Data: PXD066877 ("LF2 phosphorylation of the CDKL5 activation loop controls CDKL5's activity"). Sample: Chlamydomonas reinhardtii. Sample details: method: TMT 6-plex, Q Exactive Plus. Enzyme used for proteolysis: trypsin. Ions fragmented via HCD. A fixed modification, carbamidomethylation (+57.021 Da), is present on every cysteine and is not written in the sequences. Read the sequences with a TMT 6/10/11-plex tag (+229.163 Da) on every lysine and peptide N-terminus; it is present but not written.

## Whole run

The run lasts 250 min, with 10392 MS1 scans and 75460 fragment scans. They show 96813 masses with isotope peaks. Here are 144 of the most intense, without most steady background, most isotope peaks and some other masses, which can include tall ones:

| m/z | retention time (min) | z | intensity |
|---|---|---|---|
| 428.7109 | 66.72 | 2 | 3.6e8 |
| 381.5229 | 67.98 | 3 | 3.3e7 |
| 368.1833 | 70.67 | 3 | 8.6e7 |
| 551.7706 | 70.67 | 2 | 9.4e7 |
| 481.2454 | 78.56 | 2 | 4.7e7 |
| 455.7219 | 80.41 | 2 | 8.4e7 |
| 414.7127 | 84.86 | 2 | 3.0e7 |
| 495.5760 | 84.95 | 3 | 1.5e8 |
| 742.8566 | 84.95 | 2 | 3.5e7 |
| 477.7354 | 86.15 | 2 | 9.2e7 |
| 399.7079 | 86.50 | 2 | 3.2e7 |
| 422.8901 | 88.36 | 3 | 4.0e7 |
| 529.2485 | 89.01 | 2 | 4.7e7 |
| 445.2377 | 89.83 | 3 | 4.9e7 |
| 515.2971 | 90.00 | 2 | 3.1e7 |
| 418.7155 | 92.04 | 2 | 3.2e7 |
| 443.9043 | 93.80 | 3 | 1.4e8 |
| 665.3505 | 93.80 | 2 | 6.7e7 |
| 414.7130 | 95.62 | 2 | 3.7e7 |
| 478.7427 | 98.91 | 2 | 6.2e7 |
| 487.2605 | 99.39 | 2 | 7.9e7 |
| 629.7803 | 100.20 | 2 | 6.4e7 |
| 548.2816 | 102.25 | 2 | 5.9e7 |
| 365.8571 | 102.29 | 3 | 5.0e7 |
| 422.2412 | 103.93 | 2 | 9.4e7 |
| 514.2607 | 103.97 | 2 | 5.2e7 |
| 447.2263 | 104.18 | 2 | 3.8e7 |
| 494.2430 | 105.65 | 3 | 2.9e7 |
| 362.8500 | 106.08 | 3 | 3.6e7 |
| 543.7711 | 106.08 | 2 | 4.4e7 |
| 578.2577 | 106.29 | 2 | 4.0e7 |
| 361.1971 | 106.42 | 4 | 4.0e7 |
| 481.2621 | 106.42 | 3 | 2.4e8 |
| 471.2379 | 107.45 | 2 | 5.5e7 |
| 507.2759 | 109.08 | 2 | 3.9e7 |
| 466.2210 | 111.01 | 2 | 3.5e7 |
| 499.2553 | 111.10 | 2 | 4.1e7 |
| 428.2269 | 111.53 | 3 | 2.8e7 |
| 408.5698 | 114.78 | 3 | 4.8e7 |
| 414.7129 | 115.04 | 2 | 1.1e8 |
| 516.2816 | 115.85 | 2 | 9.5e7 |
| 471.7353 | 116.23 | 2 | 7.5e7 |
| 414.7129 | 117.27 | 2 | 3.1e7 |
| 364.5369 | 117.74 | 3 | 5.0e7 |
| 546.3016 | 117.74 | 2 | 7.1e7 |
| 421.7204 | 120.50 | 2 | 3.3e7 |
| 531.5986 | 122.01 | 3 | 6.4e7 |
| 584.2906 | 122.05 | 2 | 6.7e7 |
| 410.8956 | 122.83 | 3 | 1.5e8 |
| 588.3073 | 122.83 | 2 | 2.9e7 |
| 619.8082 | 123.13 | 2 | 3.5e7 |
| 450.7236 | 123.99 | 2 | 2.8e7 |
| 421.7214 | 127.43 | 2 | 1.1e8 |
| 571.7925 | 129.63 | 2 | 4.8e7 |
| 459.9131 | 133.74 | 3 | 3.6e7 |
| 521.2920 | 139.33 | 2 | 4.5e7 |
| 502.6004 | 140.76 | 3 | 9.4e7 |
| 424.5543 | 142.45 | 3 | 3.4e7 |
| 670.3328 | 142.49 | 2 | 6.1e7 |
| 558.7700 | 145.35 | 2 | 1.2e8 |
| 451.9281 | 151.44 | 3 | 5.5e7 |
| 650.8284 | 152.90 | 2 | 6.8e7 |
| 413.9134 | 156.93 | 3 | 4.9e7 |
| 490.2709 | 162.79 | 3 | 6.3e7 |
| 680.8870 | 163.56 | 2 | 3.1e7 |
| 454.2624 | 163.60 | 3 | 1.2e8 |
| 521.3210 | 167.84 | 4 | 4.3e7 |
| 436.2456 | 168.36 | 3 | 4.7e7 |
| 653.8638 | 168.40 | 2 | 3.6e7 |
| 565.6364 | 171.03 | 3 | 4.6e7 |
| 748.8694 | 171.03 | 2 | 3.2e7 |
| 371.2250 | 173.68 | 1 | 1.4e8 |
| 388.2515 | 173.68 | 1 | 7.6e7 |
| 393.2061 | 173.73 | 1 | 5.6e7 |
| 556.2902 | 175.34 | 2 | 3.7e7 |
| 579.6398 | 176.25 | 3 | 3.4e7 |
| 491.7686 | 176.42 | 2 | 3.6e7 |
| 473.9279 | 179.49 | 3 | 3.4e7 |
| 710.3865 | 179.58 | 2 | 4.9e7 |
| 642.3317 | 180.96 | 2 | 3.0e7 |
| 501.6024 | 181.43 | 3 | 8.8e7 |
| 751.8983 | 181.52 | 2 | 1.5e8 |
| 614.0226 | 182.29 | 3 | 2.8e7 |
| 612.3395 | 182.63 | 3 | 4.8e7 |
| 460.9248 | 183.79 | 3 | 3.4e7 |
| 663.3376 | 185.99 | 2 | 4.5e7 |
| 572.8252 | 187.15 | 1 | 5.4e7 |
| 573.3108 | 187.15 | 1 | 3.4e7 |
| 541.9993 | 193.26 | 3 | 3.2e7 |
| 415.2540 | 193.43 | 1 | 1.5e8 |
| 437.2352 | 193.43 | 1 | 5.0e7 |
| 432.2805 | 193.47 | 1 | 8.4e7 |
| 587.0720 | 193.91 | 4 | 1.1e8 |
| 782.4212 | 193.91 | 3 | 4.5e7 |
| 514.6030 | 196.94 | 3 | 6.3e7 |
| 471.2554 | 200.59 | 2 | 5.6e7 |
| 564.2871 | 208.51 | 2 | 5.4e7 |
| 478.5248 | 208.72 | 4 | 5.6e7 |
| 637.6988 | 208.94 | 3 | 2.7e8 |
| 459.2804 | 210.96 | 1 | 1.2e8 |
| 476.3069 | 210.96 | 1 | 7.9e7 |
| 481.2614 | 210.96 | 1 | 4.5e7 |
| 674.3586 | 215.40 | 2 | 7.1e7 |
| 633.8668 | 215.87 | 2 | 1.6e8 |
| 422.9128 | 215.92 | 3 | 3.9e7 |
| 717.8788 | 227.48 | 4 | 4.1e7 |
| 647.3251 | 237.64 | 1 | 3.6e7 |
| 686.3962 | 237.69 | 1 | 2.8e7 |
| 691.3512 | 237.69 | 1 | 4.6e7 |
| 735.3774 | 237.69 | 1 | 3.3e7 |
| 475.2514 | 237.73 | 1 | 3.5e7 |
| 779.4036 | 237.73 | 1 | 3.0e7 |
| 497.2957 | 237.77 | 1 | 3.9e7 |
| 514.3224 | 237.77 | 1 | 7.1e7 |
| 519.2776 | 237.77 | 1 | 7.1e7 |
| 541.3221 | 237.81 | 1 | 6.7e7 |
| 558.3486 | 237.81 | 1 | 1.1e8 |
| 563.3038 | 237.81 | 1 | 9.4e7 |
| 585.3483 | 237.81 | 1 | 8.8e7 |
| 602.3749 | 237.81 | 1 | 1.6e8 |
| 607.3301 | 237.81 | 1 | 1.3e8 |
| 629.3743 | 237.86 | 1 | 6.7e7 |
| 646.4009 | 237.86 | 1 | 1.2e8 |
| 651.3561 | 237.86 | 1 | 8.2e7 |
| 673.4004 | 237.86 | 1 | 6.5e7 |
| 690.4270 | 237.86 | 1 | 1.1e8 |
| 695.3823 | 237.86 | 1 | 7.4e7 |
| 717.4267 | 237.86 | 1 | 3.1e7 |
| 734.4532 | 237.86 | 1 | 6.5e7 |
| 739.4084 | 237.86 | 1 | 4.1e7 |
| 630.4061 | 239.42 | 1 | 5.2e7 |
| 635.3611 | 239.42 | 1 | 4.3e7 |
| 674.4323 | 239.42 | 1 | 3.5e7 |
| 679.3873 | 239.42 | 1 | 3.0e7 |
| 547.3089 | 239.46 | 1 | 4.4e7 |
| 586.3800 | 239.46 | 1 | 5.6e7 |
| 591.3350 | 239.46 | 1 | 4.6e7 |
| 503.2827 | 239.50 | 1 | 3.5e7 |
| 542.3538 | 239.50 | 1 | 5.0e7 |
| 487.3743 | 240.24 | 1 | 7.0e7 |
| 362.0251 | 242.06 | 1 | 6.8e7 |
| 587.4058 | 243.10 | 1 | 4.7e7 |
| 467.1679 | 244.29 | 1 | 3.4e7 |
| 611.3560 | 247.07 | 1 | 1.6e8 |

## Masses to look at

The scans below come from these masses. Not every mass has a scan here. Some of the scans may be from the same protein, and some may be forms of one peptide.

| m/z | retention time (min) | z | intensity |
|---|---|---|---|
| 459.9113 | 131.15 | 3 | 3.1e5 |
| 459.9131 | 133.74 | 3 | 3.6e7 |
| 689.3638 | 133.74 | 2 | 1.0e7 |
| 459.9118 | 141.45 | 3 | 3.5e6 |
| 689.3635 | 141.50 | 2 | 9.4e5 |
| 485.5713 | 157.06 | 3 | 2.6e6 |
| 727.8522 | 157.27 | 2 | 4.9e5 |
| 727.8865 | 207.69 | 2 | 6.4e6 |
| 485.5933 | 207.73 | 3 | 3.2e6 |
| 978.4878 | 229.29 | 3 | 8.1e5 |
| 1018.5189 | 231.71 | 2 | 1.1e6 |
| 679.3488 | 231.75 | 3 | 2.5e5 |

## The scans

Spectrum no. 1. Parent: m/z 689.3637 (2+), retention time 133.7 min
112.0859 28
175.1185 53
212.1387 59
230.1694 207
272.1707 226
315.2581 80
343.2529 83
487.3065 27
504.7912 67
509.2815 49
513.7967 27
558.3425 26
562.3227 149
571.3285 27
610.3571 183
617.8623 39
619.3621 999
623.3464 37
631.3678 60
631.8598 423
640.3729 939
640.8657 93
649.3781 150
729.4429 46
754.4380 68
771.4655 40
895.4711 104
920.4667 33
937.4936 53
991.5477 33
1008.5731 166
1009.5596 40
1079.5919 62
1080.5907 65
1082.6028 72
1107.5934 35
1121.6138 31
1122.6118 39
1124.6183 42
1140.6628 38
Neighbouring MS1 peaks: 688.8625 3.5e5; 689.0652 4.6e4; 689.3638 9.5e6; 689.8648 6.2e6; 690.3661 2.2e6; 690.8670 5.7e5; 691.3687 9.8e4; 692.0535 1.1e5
Assignment: IGSAGRPAS[+79.9663]PR
Assignment confidence: confident, 99%
Other contenders: n/a
Source protein: Calcium-transporting ATPase (CHLRE_02g145100v5, A0A2K3E3U6)
Ion assignments: imm R-17 (112.09) | y1 (175.12) | tag ion (230.17) | y2 (272.17) | a1 (315.26) | b1 (343.25) | b3 (487.31) | b9-98^2 (504.79) | y5-98 (509.28) | b4 (558.34) | parent-98^2 (640.37) | b6-17 (754.44) | b6 (771.47) | y10-98 (937.49) | b9-98 (1008.57)

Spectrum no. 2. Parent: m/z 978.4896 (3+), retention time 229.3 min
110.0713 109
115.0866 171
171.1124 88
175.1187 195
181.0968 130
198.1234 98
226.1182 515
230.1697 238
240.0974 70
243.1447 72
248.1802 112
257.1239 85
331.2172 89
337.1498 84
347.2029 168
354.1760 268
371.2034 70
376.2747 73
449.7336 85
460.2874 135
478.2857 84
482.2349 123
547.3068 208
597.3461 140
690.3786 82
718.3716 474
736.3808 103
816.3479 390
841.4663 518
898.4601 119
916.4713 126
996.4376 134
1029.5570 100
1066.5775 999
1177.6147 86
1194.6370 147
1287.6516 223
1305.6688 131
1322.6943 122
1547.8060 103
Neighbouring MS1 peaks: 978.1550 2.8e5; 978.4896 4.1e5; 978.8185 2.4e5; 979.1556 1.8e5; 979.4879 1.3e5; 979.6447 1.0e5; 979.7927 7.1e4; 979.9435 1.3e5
Assignment: TFS[+79.9663]GNPTISGNPQQQPQPFHITAR isolated at M+1
Assignment confidence: fairly confident, 90%
Other contenders: n/a
Source protein: Calcium-transporting ATPase (CHLRE_02g145100v5, A0A2K3E3U6)
Ion assignments: imm H (110.07) | y1 (175.12) | int(PQ-28) (198.12) | int(PQ) (226.12) | tag ion (230.17) | int(QQ) (257.12) | b1 (331.22) | y3 (347.20) | int(PQQ) (354.18) | y4 (460.29) | b2 (478.29) | int(PQQQ) (482.23) | b3-98 (547.31) | y5 (597.35) | b5-98 (718.37) | b5 (816.35) | y7 (841.47) | b7-98 (916.47) | b7-18 (996.44) | b8-98 (1029.56) | y9 (1066.58) | y10-17 (1177.61) | y10 (1194.64) | b11-98 (1287.65) | y11-17 (1305.67) | y11 (1322.69) | y13 (1547.81)

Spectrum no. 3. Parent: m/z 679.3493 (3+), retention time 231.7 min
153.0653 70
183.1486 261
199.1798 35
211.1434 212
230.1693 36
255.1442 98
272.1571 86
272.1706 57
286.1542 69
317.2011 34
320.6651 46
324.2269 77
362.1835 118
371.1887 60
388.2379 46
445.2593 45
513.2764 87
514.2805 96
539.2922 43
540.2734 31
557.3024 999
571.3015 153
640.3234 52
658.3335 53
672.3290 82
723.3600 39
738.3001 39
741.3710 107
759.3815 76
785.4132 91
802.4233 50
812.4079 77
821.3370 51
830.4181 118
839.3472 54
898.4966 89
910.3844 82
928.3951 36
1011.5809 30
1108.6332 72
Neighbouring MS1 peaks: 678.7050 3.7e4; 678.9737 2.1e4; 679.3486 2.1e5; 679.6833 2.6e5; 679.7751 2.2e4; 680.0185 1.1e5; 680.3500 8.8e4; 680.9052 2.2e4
Assignment: SAGS[+79.9663]GSTAPLLIDPSTPR
Assignment confidence: confident, 98%
Other contenders: n/a
Source protein: Calcium-transporting ATPase (CHLRE_02g145100v5, A0A2K3E3U6)
Ion assignments: int(PL-28) (183.15) | int(PL) (211.14) | tag ion (230.17) | y2-17 (255.14) | y2 (272.17) | b1 (317.20) | int(PLL) (324.23) | b2 (388.24) | b3 (445.26) | b4-98 (514.28) | y5-18 (539.29) | y5-17 (540.27) | y5 (557.30) | b5-98 (571.30) | b6-98 (658.33) | y6 (672.33) | b6-18 (738.30) | b7-98 (759.38) | y7 (785.41) | b8-98 (830.42) | b7-18 (839.35) | y8 (898.50) | b8-18 (910.38) | b8 (928.40) | y9 (1011.58) | y10 (1108.63)

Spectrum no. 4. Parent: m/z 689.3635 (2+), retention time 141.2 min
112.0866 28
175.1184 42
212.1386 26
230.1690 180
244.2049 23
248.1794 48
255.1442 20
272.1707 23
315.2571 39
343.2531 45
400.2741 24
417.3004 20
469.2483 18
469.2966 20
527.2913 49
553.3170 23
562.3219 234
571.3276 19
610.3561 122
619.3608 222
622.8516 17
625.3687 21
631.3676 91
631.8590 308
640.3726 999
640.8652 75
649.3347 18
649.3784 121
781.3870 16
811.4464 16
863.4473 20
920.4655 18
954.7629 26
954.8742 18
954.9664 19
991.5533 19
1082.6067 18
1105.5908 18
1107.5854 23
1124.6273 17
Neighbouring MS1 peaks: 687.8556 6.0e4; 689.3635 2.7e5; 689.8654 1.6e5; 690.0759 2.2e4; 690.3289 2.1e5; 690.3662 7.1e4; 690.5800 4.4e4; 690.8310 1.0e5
Same precursor as scan 1, but 8 min later. A modification may sit on another residue here, which would move the fragments between the two sites. Shared peaks include that scan's b1, y1 and y2.
Assignment: IGS[+79.9663]AGRPASPR
Assignment confidence: confident, 99%
Other contenders: n/a
Source protein: Calcium-transporting ATPase (CHLRE_02g145100v5, A0A2K3E3U6)
Ion assignments: imm R-17 (112.09) | y1 (175.12) | tag ion (230.17) | y2-17 (255.14) | y2 (272.17) | a1 (315.26) | b1 (343.25) | b2 (400.27) | y10-98^2 (469.25) | b3-98 (469.30) | y5 (527.29) | b10-98^2 (553.32) | parent-98^2 (640.37) | y8 (811.45)

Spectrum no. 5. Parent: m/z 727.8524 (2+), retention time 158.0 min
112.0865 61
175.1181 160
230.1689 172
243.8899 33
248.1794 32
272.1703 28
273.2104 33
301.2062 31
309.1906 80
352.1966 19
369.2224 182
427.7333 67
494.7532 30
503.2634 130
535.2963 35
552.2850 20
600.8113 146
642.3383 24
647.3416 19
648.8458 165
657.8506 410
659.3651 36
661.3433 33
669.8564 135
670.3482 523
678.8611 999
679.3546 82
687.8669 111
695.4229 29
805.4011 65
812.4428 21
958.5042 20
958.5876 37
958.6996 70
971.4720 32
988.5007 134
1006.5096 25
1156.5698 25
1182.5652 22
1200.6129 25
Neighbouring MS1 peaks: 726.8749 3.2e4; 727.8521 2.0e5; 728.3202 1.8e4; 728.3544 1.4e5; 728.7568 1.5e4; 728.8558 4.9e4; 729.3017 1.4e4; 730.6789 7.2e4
Assignment: ASDRYPS[+79.9663]PPR
Assignment confidence: confident, 99%
Other contenders: n/a
Source protein: Kinesin-like protein (CHLRE_09g386700v5, A0A2K3DCE9)
Ion assignments: imm R-17 (112.09) | y1 (175.12) | tag ion (230.17) | y2 (272.17) | a1 (273.21) | b1 (301.21) | y3-17 (352.20) | y3 (369.22) | y7-98^2 (427.73) | b7-98^2 (494.75) | b3 (503.26) | y5-98 (535.30) | b4-17 (642.34) | b4 (659.37) | parent-98^2 (678.86) | b5-17 (805.40) | b7-98 (988.50)

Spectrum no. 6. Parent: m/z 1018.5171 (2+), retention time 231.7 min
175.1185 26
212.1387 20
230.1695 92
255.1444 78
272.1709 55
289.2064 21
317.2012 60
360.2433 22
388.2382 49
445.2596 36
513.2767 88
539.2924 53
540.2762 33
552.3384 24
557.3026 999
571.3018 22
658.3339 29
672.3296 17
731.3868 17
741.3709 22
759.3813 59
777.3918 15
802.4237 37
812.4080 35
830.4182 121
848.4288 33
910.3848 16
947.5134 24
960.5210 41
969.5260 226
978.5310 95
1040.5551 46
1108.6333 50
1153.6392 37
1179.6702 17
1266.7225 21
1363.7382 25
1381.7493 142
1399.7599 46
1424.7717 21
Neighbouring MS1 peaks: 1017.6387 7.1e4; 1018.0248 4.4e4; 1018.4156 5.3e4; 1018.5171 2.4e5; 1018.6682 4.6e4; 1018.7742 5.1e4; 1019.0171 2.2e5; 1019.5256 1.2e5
Same neutral mass as scan 3, in a different charge state and at about the same time. Shared peaks include scan 3's b1, b2, b3, y2, y5, y6 and y10.
Assignment: SAGS[+79.9663]GSTAPLLIDPSTPR
Assignment confidence: fairly confident, 95%
Other contenders: n/a
Source protein: Calcium-transporting ATPase (CHLRE_02g145100v5, A0A2K3E3U6)
Ion assignments: y1 (175.12) | tag ion (230.17) | y2-17 (255.14) | y2 (272.17) | a1 (289.21) | b1 (317.20) | a2 (360.24) | b2 (388.24) | b3 (445.26) | y5-18 (539.29) | y5-17 (540.28) | int(PLLID) (552.34) | y5 (557.30) | b5-98 (571.30) | b6-98 (658.33) | y6 (672.33) | b7-98 (759.38) | b8-98 (830.42) | b8-18 (910.38) | parent-98^2 (969.53) | b10-98 (1040.56) | y10 (1108.63) | b11-98 (1153.64) | y11 (1179.67) | b12-98 (1266.72) | b13-98 (1381.75) | y14 (1424.77)

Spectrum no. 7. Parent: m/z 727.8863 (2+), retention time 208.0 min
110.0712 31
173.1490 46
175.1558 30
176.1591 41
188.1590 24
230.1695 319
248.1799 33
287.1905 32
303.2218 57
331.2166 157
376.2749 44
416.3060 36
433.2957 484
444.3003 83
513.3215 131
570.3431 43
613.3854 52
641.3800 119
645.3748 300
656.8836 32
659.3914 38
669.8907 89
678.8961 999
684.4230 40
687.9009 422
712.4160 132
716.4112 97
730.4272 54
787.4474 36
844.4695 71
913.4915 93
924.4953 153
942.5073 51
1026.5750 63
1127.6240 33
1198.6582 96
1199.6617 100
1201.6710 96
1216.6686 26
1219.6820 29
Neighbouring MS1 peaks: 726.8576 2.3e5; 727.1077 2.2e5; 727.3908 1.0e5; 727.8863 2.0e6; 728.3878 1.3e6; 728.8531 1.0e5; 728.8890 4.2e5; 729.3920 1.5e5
Assignment: TLS[+79.9663]GAAPDGK
Assignment confidence: confident, 99%
Other contenders: n/a
Source protein: Calcium-transporting ATPase (CHLRE_02g145100v5, A0A2K3E3U6)
Ion assignments: tag ion (230.17) | a1 (303.22) | b1 (331.22) | y1 (376.27) | a2 (416.31) | y2 (433.30) | b2 (444.30) | b3-98 (513.32) | b4-98 (570.34) | b5-98 (641.38) | y4 (645.37) | parent-98^2 (678.90) | b6-98 (712.42) | y5 (716.41) | y6 (787.45) | y7 (844.47) | y8-98 (913.49) | b8-98 (924.50) | y9-98 (1026.58)

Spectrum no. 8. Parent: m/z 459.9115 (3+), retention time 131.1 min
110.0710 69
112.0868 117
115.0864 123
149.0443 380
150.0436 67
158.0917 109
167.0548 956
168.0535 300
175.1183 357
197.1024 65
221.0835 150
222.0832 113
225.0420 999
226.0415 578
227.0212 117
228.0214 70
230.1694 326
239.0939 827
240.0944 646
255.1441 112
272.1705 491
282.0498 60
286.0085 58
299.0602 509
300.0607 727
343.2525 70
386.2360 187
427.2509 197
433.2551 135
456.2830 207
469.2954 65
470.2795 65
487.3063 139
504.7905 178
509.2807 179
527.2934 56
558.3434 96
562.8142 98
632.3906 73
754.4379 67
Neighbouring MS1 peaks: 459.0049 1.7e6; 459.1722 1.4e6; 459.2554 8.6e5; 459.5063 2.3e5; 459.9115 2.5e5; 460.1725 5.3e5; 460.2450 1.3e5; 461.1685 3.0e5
The same neutral mass as scan 1, at another charge, but 3 min earlier. Recurring here: scan 1's b1, b3, b4, y1 and y2.
Assignment: IGSAGRPAS[+79.9663]PR
Assignment confidence: confident, 99%
Other contenders: n/a
Source protein: Calcium-transporting ATPase (CHLRE_02g145100v5, A0A2K3E3U6)
Ion assignments: imm R-17 (112.09) | y1-17 (158.09) | y1 (175.12) | tag ion (230.17) | y2-17 (255.14) | y2 (272.17) | b1 (343.25) | b6^2 (386.24) | parent-98^3 (427.25) | b3-18 (469.30) | b8^2 (470.28) | b3 (487.31) | b9-98^2 (504.79) | y5-98 (509.28) | b4 (558.34) | b6-17 (754.44)

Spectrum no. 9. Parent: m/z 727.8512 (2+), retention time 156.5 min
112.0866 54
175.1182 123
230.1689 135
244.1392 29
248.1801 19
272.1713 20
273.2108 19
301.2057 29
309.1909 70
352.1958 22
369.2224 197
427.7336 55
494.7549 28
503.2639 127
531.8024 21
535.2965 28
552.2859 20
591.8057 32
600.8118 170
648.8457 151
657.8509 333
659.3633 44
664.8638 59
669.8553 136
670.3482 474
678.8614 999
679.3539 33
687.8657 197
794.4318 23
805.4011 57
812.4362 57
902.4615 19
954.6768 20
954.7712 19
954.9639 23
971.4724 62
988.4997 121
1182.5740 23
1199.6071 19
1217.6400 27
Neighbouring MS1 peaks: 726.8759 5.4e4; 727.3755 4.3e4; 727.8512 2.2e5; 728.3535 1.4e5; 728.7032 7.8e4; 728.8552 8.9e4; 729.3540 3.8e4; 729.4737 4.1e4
Same precursor as scan 5, but 2 min earlier. Shared peaks include scan 5's b1, b3, b4, y1, y2 and y3.
Assignment: ASDRYPS[+79.9663]PPR
Assignment confidence: confident, 98%
Other contenders: n/a
Source protein: Kinesin-like protein (CHLRE_09g386700v5, A0A2K3DCE9)
Ion assignments: imm R-17 (112.09) | y1 (175.12) | tag ion (230.17) | y2 (272.17) | a1 (273.21) | b1 (301.21) | y3-17 (352.20) | y3 (369.22) | y7-98^2 (427.73) | b7-98^2 (494.75) | b3 (503.26) | y5-98 (535.30) | b9-98^2 (591.81) | b4 (659.36) | parent-98^2 (678.86) | b5-17 (805.40) | b7-98 (988.50)

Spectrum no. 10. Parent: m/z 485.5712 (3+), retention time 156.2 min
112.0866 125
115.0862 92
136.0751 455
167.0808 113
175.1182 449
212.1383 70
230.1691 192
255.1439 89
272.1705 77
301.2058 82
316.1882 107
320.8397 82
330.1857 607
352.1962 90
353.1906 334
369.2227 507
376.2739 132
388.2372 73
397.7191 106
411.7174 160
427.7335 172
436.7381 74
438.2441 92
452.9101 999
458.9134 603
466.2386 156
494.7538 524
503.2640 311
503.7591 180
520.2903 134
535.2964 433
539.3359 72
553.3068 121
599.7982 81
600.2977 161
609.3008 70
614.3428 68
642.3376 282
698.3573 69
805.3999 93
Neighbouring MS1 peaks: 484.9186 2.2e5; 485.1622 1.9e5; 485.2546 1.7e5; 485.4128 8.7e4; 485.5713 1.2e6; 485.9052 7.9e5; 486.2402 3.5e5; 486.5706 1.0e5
The same neutral mass as scan 5, at another charge, but 2 min earlier. Recurring here: that scan's b1, b3, y1, y2 and y3.
Assignment: ASDRYPS[+79.9663]PPR
Assignment confidence: confident, 99%
Other contenders: n/a
Source protein: Kinesin-like protein (CHLRE_09g386700v5, A0A2K3DCE9)
Ion assignments: imm R-17 (112.09) | imm Y (136.08) | y1 (175.12) | tag ion (230.17) | y2-17 (255.14) | y2 (272.17) | b1 (301.21) | b4^2 (330.19) | y3-17 (352.20) | y3 (369.22) | b2 (388.24) | b5^2 (411.72) | y7-98^2 (427.73) | y4-98 (438.24) | parent-98^3 (452.91) | b7-98^2 (494.75) | b3 (503.26) | y5-98 (535.30) | b4-17 (642.34) | y6-98 (698.36) | b5-17 (805.40)

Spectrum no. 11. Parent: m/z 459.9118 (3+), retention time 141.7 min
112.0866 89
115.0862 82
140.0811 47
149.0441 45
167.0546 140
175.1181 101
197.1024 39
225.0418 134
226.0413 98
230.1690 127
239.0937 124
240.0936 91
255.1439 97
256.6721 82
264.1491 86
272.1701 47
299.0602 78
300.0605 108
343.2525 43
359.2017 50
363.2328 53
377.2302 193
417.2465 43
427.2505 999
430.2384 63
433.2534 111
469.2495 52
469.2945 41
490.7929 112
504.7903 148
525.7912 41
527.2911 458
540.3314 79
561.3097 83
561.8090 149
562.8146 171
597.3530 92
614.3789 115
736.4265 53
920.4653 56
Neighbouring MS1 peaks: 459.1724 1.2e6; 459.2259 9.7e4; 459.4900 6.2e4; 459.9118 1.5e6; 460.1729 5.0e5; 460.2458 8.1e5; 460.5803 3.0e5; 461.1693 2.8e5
The same neutral mass as scan 1, in a different charge state, but 8 min later. A modification may sit on another residue here, which would move the fragments between the two sites. Recurring here: that scan's b1, y1 and y2.
Assignment: IGS[+79.9663]AGRPASPR
Assignment confidence: confident, 99%
Other contenders: n/a
Source protein: Calcium-transporting ATPase (CHLRE_02g145100v5, A0A2K3E3U6)
Ion assignments: imm R-17 (112.09) | y1 (175.12) | tag ion (230.17) | y2-17 (255.14) | y5^2 (264.15) | y2 (272.17) | b1 (343.25) | y3 (359.20) | b6-98^2 (377.23) | parent-98^3 (427.25) | y4 (430.24) | y10-98^2 (469.25) | b3-98 (469.29) | b9-98^2 (504.79) | y5 (527.29) | b4-98 (540.33) | b5-98 (597.35)

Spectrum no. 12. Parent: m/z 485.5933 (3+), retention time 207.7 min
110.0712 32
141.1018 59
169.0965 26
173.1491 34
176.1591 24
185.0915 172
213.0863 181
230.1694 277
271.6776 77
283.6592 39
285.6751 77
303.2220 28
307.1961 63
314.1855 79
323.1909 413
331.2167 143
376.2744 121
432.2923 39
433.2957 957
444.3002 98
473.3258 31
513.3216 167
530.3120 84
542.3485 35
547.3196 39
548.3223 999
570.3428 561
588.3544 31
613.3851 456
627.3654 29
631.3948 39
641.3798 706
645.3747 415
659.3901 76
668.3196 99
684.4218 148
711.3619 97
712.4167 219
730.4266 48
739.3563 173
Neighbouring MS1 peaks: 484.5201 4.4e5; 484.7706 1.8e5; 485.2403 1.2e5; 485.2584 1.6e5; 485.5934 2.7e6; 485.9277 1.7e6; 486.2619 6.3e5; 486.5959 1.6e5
The same neutral mass as scan 7, at another charge and at about the same time. Shared peaks include that scan's b1, b2, y1, y2 and y4.
Assignment: TLS[+79.9663]GAAPDGK
Assignment confidence: confident, 99%
Other contenders: n/a
Source protein: Calcium-transporting ATPase (CHLRE_02g145100v5, A0A2K3E3U6)
Ion assignments: int(AP-28) (141.10) | int(AP) (169.10) | int(PD-28) (185.09) | int(PD) (213.09) | tag ion (230.17) | a1 (303.22) | y4-18^2 (314.19) | y4^2 (323.19) | b1 (331.22) | y1 (376.27) | y2 (433.30) | b2 (444.30) | b3-98 (513.32) | y3-18 (530.31) | y3 (548.32) | b4-98 (570.34) | y4-18 (627.37) | b5-98 (641.38) | y4 (645.37) | b4 (668.32) | a5 (711.36) | b6-98 (712.42) | b5 (739.36)

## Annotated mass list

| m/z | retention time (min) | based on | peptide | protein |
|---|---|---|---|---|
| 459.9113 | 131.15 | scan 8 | IGSAGRPAS[+79.9663]PR | Calcium-transporting ATPase (A0A2K3E3U6) |
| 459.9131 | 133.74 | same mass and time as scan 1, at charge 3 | IGSAGRPAS[+79.9663]PR | Calcium-transporting ATPase (A0A2K3E3U6) |
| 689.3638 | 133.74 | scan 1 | IGSAGRPAS[+79.9663]PR | Calcium-transporting ATPase (A0A2K3E3U6) |
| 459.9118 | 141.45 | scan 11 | IGS[+79.9663]AGRPASPR | Calcium-transporting ATPase (A0A2K3E3U6) |
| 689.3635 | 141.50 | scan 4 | IGS[+79.9663]AGRPASPR | Calcium-transporting ATPase (A0A2K3E3U6) |
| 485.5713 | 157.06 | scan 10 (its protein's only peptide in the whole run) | ASDRYPS[+79.9663]PPR | Kinesin-like protein (A0A2K3DCE9) (rests on one peptide) |
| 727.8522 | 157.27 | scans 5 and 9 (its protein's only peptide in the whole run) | ASDRYPS[+79.9663]PPR | Kinesin-like protein (A0A2K3DCE9) (rests on one peptide) |
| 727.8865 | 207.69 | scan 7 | TLS[+79.9663]GAAPDGK | Calcium-transporting ATPase (A0A2K3E3U6) |
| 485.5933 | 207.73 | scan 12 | TLS[+79.9663]GAAPDGK | Calcium-transporting ATPase (A0A2K3E3U6) |
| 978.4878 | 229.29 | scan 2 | TFS[+79.9663]GNPTISGNPQQQPQPFHITAR isolated at M+1 | Calcium-transporting ATPase (A0A2K3E3U6) |
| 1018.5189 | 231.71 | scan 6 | SAGS[+79.9663]GSTAPLLIDPSTPR | Calcium-transporting ATPase (A0A2K3E3U6) |
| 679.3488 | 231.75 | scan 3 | SAGS[+79.9663]GSTAPLLIDPSTPR | Calcium-transporting ATPase (A0A2K3E3U6) |

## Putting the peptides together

- Scans 1, 2, 3, 4, 6, 7, 8, 11 and 12: 4 peptides of Calcium-transporting ATPase (CHLRE_02g145100v5, A0A2K3E3U6). These scans cover residues 1085-1094, 1117-1151 and 1165-1182 of its 1184 residues.